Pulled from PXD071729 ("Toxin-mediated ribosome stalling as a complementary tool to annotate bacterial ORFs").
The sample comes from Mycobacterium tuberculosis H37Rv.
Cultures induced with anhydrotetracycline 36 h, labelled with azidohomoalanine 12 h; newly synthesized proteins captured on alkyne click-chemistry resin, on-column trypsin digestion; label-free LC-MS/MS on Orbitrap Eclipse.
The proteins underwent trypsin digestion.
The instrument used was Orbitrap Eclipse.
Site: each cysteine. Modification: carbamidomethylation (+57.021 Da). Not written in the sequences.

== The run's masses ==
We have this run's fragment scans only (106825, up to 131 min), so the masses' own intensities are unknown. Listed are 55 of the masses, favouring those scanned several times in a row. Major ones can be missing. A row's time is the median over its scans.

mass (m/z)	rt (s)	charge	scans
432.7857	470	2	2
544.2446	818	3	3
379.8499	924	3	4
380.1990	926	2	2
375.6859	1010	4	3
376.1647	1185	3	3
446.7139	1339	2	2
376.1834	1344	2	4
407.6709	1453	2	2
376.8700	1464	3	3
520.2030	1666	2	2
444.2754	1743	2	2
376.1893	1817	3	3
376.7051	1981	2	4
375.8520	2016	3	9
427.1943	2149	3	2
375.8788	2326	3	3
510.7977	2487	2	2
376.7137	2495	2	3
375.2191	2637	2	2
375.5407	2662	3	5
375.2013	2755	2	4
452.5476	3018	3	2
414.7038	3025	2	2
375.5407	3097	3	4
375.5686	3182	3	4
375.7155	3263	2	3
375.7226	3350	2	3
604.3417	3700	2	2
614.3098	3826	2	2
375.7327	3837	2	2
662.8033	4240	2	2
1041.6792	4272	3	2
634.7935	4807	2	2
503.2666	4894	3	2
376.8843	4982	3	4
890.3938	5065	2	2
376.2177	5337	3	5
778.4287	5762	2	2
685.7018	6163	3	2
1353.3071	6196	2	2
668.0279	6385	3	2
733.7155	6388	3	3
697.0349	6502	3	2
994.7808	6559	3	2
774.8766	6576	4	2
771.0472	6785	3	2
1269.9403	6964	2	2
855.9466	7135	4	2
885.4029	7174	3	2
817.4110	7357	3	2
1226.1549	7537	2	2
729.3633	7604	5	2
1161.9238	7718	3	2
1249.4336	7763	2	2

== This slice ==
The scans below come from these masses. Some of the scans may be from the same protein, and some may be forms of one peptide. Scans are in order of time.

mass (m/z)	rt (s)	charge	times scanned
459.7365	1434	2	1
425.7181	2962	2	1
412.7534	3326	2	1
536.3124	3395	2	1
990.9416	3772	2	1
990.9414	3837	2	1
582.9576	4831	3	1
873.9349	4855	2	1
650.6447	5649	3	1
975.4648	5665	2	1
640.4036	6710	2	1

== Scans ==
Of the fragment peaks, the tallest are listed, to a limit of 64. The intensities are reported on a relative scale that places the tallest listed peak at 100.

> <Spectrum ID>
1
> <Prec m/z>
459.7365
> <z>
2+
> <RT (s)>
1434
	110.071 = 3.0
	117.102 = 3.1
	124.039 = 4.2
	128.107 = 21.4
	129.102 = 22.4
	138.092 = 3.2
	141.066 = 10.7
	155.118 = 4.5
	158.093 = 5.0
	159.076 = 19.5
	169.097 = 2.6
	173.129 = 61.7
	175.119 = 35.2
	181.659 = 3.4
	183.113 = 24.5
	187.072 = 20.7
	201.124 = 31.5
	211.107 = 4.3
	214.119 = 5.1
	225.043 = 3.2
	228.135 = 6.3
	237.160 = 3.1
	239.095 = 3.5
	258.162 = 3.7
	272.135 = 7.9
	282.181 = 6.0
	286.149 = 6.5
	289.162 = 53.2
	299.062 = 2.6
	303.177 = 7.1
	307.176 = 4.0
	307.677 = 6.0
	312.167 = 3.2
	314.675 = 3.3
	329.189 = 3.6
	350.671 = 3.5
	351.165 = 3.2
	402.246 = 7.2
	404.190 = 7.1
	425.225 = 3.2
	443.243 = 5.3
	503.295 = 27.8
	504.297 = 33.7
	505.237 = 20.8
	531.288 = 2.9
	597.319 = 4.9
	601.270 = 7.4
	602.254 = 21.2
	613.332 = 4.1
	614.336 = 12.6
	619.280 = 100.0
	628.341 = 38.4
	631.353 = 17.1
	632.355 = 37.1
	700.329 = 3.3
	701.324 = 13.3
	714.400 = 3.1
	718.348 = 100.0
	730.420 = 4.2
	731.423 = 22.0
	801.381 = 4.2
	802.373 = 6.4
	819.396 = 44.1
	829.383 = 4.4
Labelled peaks: 175.119 [y1+ +R], 289.162 [y2+ +N], 404.190 [y3+ +D], 505.237 [y4+ +T], 619.280 [y5+ +N], 718.348 [y6+ +V], 819.396 [y7+ +T], 201.124 [b2+ +VT], 158.093 [y1-NH3+], 272.135 [y2-NH3+], 601.270 [y5-H2O+], 602.254 [y5-NH3+], 701.324 [y6-NH3+], 350.671 [y6-H2O++], 351.165 [y6-NH3++], 801.381 [y7-H2O+], 802.373 [y7-NH3+], 183.113 [b2-H2O+], 282.181 [b3-H2O+], 173.129 [a2+], 214.119 [internal VN]
Interpretation: VTVNTDNR (high)
Protein: Adenosine deaminase (add, P63907)
Probably mixed in: GEVQTVQR/2 at m/z 458.75, with 187.072 [b2+], 303.177 [y2+], 402.246 [y3+], 503.295 [y4+], 631.353 [y5+], 730.420 [y6+]

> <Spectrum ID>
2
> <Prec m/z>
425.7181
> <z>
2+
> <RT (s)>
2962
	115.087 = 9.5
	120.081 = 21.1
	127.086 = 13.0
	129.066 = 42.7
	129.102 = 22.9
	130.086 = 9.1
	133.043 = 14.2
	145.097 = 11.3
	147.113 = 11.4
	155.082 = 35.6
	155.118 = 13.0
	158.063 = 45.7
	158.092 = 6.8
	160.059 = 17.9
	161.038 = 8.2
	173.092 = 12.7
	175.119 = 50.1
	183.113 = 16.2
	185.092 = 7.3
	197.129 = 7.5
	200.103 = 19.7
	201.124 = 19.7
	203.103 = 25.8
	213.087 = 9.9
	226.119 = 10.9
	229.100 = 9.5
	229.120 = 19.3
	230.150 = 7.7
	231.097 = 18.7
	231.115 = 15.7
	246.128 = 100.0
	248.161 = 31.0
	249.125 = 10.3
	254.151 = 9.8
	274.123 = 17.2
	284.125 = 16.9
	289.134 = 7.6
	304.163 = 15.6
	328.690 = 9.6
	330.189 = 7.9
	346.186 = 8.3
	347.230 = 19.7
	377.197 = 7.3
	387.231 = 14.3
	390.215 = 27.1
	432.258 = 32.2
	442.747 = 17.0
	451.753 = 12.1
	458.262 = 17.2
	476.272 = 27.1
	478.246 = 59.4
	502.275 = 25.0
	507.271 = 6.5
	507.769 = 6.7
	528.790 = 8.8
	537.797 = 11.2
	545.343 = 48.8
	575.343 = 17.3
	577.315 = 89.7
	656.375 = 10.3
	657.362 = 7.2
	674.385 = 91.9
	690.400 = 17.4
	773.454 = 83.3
Labelled peaks: 175.119 [y1+ +R], 377.197 [y3+ +AM], 478.246 [y4+ +T], 577.315 [y5+ +V], 690.400 [y6+ +L], 274.123 [b2+ +CL], 158.092 [y1-NH3+], 289.134 [y2-NH3+], 231.115 [y4-NH3++], 133.043 [a1+], 246.128 [a2+]
Interpretation: CLVTAMR (high)
Protein: Adenosine deaminase (add, P63907)
Probably mixed in: AGAATEVELKER/3 at m/z 425.23, with 129.066 [b2+], 200.103 [b3+], 304.163 [y2+], 432.258 [y3+], 545.343 [y4+], 674.385 [y5+], 773.454 [y6+]

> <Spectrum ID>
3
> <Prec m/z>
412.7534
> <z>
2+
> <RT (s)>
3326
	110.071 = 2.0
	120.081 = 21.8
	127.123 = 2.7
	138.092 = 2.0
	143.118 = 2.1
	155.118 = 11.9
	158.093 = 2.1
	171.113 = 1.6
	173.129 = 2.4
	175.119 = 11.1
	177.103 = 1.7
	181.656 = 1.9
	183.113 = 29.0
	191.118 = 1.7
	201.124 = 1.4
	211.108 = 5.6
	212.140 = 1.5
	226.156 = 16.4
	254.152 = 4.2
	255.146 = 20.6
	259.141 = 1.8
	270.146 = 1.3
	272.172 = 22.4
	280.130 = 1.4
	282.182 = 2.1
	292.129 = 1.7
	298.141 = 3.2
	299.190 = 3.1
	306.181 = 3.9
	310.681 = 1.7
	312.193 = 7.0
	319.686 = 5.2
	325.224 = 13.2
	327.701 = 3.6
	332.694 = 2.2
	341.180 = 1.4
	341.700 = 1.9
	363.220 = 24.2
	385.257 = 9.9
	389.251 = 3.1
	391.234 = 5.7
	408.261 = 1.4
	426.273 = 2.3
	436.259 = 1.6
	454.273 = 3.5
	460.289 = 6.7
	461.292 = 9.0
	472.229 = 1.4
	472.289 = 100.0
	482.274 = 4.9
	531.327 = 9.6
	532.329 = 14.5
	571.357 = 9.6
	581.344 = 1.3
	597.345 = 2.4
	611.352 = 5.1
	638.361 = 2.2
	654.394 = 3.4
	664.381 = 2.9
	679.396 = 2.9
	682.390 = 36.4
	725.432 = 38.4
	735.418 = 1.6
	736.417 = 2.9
Labelled peaks: 175.119 [y1+ +R], 389.251 [y3+ +TI], 654.394 [y6+ +APP], 327.701 [y6++], 171.113 [b2+ +AV], 436.259 [b5+ +APP], 158.093 [y1-NH3+], 143.118 [a2+], 408.261 [a5+]
Interpretation: AVAPPTIR (medium)
Protein: Uncharacterized protein (ERS007703_05069, A0A0U0T9S7), if the peptide is right
Probably mixed in: SGFAALTR/2 at m/z 411.73, with 292.129 [b3+], 460.289 [y4+], 531.327 [y5+], 735.418 [y7+]

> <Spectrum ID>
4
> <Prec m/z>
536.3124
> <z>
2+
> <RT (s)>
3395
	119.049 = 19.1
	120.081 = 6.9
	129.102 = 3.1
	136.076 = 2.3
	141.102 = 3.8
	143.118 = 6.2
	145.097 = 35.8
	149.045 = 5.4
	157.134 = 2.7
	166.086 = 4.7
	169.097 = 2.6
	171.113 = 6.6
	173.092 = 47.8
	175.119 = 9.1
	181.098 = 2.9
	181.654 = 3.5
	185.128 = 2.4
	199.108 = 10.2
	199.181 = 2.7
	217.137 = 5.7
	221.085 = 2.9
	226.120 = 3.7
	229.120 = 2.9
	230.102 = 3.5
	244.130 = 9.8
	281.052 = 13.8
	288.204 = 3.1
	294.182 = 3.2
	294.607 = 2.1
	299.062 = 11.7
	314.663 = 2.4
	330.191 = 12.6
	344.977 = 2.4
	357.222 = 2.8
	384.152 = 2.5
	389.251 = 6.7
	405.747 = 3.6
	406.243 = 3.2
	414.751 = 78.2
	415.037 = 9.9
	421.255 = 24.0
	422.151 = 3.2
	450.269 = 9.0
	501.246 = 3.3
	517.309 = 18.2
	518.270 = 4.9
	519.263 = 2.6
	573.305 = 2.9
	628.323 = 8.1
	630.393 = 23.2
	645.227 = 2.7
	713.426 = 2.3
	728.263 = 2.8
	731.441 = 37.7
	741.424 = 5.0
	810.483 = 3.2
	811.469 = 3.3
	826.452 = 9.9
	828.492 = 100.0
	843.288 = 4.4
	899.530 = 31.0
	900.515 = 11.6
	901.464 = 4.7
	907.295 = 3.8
Labelled peaks: 175.119 [y1+ +R], 288.204 [y2+ +I], 389.251 [y3+ +T], 517.309 [y4+ +Q], 630.393 [y5+ +L], 731.441 [y6+ +T], 828.492 [y7+ +P], 414.751 [y7++], 899.530 [y8+ +A], 450.269 [y8++], 173.092 [b2+ +TA], 244.130 [b3+ +A], 713.426 [y6-H2O+], 357.222 [y6-H2O++], 810.483 [y7-H2O+], 811.469 [y7-NH3+], 405.747 [y7-H2O++], 226.120 [b3-H2O+], 145.097 [a2+], 141.102 [internal AP-CO], 169.097 [internal AP], 171.113 [internal PT-CO], 181.098 [internal PT-H2O], 199.108 [internal PT]
Interpretation: TAAPTLQTIR (high)
Protein: Adenosine deaminase (add, P63907)

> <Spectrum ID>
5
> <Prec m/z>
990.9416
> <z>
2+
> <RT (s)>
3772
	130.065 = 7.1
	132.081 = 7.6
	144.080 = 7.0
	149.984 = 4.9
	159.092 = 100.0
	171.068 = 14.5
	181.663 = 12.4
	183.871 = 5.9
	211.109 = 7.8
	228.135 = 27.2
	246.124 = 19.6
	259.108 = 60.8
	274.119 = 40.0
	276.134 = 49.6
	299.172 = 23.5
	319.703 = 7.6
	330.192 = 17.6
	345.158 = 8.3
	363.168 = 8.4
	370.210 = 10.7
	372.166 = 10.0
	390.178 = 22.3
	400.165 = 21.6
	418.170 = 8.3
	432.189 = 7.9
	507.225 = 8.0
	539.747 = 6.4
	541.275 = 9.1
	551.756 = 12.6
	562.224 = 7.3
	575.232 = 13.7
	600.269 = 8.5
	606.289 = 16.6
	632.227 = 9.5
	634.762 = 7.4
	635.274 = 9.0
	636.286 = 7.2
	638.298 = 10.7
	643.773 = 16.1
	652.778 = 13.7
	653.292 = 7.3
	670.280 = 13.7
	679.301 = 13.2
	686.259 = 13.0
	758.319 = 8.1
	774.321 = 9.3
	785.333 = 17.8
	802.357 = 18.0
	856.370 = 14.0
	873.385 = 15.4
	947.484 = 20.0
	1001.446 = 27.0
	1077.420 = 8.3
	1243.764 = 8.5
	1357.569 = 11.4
Labelled peaks: 276.134 [y2+ +WA], 363.168 [y3+ +S], 507.225 [y5+ +GS], 606.289 [y6+ +V], 228.135 [b2+ +VQ], 299.172 [b3+ +A], 370.210 [b4+ +A], 541.275 [b6+ +GN], 802.357 [b8+ +NM[Oxidation]], 873.385 [b9+ +A], 1001.446 [b10+ +Q], 345.158 [y3-H2O+], 432.189 [y4-H2O+], 211.109 [b2-NH3+], 638.298 [b7-NH3+], 785.333 [b8-NH3+], 856.370 [b9-NH3+], 1357.569 [b14-H2O+], 246.124 [internal SW-CO], 274.119 [internal SW], 418.170 [internal GSSW], 159.092 [Imm-W]
Interpretation: VQAAGNNM[Oxidation]AQTDSAVGSSWA (high)
Protein: ESAT-6-like protein EsxL (esxL, P9WNJ5) (or a close relative)

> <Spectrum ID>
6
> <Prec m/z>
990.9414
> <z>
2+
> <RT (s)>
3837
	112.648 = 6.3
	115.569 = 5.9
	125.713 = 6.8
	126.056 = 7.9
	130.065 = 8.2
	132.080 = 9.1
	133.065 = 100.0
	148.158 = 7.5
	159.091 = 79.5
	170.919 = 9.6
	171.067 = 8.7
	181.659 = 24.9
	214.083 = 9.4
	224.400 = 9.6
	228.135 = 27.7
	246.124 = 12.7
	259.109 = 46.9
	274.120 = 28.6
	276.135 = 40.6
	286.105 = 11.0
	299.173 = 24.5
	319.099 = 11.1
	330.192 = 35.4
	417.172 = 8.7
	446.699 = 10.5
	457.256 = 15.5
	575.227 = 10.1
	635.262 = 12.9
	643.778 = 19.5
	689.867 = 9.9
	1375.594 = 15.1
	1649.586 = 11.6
Same precursor as scan 5. The peaks in common include that scan's b2+, b3+ and y2+.
Labelled peaks: 276.135 [y2+ +WA], 228.135 [b2+ +VQ], 299.173 [b3+ +A], 1375.594 [b14+], 159.091 [Imm-W]
Interpretation: VQAAGNNM[Oxidation]AQTDSAVGSSWA (low)
Protein: ESAT-6-like protein EsxL (esxL, P9WNJ5) (or a close relative), if the peptide is right

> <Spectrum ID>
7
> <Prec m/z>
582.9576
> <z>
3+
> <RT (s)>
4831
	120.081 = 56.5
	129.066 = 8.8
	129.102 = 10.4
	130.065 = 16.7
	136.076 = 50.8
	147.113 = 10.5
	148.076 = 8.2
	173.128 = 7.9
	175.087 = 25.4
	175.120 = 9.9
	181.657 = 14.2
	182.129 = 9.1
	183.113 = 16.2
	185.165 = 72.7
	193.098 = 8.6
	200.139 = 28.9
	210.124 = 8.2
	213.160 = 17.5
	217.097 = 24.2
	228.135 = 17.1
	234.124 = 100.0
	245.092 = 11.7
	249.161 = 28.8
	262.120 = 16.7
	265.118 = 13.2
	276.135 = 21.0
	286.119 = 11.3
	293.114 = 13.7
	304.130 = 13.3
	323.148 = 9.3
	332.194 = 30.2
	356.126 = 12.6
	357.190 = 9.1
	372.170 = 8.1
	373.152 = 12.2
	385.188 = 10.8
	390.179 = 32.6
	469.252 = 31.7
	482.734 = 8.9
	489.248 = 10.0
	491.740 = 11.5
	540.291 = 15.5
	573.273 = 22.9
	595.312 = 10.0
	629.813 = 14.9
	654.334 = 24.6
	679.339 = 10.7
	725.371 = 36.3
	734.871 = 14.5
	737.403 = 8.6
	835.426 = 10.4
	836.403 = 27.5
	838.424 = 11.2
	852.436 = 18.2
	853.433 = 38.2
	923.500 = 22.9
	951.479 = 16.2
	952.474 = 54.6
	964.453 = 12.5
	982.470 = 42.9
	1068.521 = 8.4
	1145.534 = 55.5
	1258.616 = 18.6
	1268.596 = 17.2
Labelled peaks: 147.113 [y1+ +K], 332.194 [y3+ +GQ], 469.252 [y4+ +H], 540.291 [y5+ +A], 654.334 [y6+ +N], 725.371 [y7+ +A], 853.433 [y8+ +Q], 982.470 [y9+ +E], 491.740 [y9++], 1145.534 [y10+ +Y], 573.273 [y10++], 1258.616 [y11+ +I], 629.813 [y11++], 262.120 [b2+ +NF], 390.179 [b3+ +Q], 489.248 [b4+ +V], 129.102 [y1-H2O+], 836.403 [y8-NH3+], 964.453 [y9-H2O+], 482.734 [y9-H2O++], 734.871 [y13-NH3++], 245.092 [b2-NH3+], 372.170 [b3-H2O+], 373.152 [b3-NH3+], 234.124 [a2+], 185.165 [internal VI-CO], 200.139 [internal QV-CO], 213.160 [internal VI], 228.135 [internal QV], 265.118 [internal YE-CO], 276.135 [internal FQ], 293.114 [internal YE], 323.148 [internal NAH], 120.081 [Imm-F], 136.076 [Imm-Y]
Interpretation: NFQVIYEQANAHGQK (high)
Protein: ESAT-6-like protein EsxL (esxL, P9WNJ5) (or a close relative)

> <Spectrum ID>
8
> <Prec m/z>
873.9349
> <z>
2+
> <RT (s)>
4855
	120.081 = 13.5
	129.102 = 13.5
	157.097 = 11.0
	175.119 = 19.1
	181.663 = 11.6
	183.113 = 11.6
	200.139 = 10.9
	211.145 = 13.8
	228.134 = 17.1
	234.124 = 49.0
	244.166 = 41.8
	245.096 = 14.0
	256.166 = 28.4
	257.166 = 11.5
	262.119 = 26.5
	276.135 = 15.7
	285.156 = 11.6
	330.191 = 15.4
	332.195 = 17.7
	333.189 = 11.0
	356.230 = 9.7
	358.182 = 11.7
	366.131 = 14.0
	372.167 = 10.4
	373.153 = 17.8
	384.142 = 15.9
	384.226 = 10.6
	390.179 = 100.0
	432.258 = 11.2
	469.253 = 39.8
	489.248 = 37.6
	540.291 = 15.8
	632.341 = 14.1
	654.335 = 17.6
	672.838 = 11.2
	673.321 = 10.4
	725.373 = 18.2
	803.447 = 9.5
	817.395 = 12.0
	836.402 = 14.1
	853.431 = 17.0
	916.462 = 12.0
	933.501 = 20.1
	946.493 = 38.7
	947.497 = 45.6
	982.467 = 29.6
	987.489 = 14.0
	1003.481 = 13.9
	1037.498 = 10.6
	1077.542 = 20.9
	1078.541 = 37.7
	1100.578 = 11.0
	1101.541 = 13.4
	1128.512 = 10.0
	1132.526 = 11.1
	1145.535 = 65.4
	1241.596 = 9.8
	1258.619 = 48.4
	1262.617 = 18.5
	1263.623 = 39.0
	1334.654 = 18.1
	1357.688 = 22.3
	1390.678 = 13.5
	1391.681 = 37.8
Same neutral mass as scan 7, at another charge and at about the same time. The peaks in common include scan 7's y4+, y5+, y6+, y7+, y8+, y9+, y10+ and y11+.
Labelled peaks: 332.195 [y3+ +GQK], 469.253 [y4+ +H], 540.291 [y5+ +A], 654.335 [y6+ +N], 725.373 [y7+ +A], 853.431 [y8+ +Q], 982.467 [y9+ +E], 1145.535 [y10+ +Y], 1258.619 [y11+ +I], 1357.688 [y12+ +V], 262.119 [b2+ +NF], 390.179 [b3+ +Q], 489.248 [b4+ +V], 129.102 [y1-H2O+], 836.402 [y8-NH3+], 1128.512 [y10-NH3+], 1241.596 [y11-NH3+], 245.096 [b2-NH3+], 372.167 [b3-H2O+], 373.153 [b3-NH3+], 234.124 [a2+], 200.139 [internal QV-CO], 228.134 [internal QV], 276.135 [internal FQ], 120.081 [Imm-F]
Interpretation: NFQVIYEQANAHGQK (high)
Protein: ESAT-6-like protein EsxL (esxL, P9WNJ5) (or a close relative)

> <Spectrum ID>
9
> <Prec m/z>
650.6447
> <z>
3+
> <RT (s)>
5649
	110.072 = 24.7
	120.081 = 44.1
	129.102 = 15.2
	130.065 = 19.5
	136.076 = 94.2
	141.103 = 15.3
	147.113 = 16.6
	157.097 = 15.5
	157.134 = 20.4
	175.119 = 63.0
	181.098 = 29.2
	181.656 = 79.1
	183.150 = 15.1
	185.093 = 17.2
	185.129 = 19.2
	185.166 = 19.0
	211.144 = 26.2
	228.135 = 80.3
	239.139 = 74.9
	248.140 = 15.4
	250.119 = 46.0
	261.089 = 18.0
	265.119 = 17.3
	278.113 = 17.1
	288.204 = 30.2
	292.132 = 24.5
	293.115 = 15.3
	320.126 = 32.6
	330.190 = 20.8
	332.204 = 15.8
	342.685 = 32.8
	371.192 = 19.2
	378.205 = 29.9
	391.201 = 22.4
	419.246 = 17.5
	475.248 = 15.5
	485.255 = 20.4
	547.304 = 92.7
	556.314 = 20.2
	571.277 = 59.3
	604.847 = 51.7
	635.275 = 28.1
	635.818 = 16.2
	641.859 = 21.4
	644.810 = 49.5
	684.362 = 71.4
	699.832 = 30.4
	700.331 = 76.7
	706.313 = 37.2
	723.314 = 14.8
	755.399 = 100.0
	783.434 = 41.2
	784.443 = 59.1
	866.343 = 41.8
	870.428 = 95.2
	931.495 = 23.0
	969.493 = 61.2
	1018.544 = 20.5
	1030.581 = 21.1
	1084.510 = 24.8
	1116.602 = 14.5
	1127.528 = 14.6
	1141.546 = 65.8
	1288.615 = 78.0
Labelled peaks: 175.119 [y1+ +R], 288.204 [y2+ +I], 419.246 [y3+ +M], 547.304 [y5+ +GA], 684.362 [y6+ +H], 342.685 [y6++], 755.399 [y7+ +A], 378.205 [y7++], 870.428 [y8+ +D], 969.493 [y9+ +V], 485.255 [y9++], 1141.546 [y11+ +GD], 571.277 [y11++], 1288.615 [y12+ +F], 644.810 [y12++], 371.192 [b3+ +[Acetyl]-TIN], 699.832 [y13-H2O++], 700.331 [y13-NH3++], 239.139 [b2-H2O+], 228.135 [internal IN], 250.119 [internal NY-CO], 278.113 [internal NY], 292.132 [internal YQ], 320.126 [internal FGD], 391.201 [internal INY], 110.072 [Imm-H], 120.081 [Imm-F], 136.076 [Imm-Y]
Interpretation: [Acetyl]-TINYQFGDVDAHGAMIR (high)
Protein: ESAT-6-like protein EsxL (esxL, P9WNJ5) (or a close relative)

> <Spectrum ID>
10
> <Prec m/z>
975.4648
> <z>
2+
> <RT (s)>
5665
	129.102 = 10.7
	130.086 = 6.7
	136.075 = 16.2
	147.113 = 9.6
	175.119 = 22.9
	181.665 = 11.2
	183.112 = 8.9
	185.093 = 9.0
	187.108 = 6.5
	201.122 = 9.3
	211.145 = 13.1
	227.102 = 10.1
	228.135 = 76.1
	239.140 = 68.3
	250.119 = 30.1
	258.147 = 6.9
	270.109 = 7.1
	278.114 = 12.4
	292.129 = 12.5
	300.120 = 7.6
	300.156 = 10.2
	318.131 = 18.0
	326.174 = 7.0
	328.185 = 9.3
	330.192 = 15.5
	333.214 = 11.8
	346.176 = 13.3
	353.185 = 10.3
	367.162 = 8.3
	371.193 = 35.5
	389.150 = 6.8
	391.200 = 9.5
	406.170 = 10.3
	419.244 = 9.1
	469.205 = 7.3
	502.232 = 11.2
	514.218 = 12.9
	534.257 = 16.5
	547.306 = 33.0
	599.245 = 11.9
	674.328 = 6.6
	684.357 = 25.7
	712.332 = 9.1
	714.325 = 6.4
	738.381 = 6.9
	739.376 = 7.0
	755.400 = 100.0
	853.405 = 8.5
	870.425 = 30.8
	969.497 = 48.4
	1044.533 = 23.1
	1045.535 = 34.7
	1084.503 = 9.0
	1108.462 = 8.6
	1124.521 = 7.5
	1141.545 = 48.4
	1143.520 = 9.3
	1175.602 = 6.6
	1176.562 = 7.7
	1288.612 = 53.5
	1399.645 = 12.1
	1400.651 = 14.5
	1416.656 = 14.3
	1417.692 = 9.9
Same neutral mass as scan 9, at another charge and at about the same time. The peaks in common include that scan's y3+, y5+, y6+, y7+, y8+, y9+, y11+ and y12+.
Labelled peaks: 175.119 [y1+ +R], 419.244 [y3+ +MI], 547.306 [y5+ +GA], 684.357 [y6+ +H], 755.400 [y7+ +A], 870.425 [y8+ +D], 969.497 [y9+ +V], 1141.545 [y11+ +GD], 1288.612 [y12+ +F], 371.193 [b3+ +[Acetyl]-TIN], 534.257 [b4+ +Y], 853.405 [y8-NH3+], 1124.521 [y11-NH3+], 1399.645 [y13-NH3+], 239.140 [b2-H2O+], 353.185 [b3-H2O+], 228.135 [internal IN], 250.119 [internal NY-CO], 278.114 [internal NY], 292.129 [internal YQ], 391.200 [internal INY], 406.170 [internal NYQ], 136.075 [Imm-Y], 1400.651 [y13-NH3+ iso1]
Interpretation: [Acetyl]-TINYQFGDVDAHGAMIR (high)
Protein: ESAT-6-like protein EsxL (esxL, P9WNJ5) (or a close relative)

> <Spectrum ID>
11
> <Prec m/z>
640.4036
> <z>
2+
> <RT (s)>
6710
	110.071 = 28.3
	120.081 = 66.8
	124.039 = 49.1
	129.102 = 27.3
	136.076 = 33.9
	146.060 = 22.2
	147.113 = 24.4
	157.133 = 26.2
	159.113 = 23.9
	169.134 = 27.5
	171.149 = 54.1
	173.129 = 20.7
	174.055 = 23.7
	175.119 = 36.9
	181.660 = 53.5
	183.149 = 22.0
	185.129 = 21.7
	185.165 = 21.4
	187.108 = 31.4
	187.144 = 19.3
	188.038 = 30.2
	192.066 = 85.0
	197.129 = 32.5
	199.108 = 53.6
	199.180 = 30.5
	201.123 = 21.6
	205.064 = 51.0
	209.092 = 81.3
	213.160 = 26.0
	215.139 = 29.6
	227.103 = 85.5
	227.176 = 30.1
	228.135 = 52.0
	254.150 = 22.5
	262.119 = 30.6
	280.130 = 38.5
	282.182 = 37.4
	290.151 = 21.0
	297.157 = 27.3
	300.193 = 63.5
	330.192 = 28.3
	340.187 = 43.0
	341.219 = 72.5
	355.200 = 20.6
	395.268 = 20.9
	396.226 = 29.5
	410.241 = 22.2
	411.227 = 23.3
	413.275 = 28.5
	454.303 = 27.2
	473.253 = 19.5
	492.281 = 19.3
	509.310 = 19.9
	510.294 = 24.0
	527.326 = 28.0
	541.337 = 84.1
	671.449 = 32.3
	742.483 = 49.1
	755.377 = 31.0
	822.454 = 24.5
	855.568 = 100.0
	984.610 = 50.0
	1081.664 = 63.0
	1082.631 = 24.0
Labelled peaks: 147.113 [y1+ +K], 671.449 [y6+], 742.483 [y7+ +A], 855.568 [y8+ +L], 984.610 [y9+ +E], 1081.664 [y10+ +P], 541.337 [y10++], 129.102 [y1-H2O+], 171.149 [a2+]
Interpretation: VVPELAALNLLK (high)
Protein: Probable PhiRv2 prophage protein (Rv2652c, P71949)

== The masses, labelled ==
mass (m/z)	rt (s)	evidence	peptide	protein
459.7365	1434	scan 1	VTVNTDNR	add
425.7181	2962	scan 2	CLVTAMR	add
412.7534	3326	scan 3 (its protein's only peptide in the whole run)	AVAPPTIR (uncertain)	Uncharacterized protein (A0A0U0T9S7), if the peptide is right (rests on one peptide)
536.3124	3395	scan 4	TAAPTLQTIR	add
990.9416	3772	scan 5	VQAAGNNM[Oxidation]AQTDSAVGSSWA	esxL (or a close relative)
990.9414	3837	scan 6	VQAAGNNM[Oxidation]AQTDSAVGSSWA (uncertain)	esxL (or a close relative), if the peptide is right
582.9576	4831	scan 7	NFQVIYEQANAHGQK	esxL (or a close relative)
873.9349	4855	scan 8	NFQVIYEQANAHGQK	esxL (or a close relative)
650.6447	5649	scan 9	[Acetyl]-TINYQFGDVDAHGAMIR	esxL (or a close relative)
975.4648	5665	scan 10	[Acetyl]-TINYQFGDVDAHGAMIR	esxL (or a close relative)
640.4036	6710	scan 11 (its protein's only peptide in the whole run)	VVPELAALNLLK	Probable PhiRv2 prophage protein (P71949) (rests on one peptide)

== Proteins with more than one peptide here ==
- Scans 1, 2 and 4: 3 peptides of Adenosine deaminase (add, P63907). These scans cover residues 2-11, 148-154 and 295-302 of its 365 residues.
- Scans 5, 7, 8, 9 and 10: 3 peptides of ESAT-6-like protein EsxL (esxL, P9WNJ5). These scans cover residues 2-18 and 60-94 of its 94 residues. Each could also come from a close relative. Scan 6 may belong here too.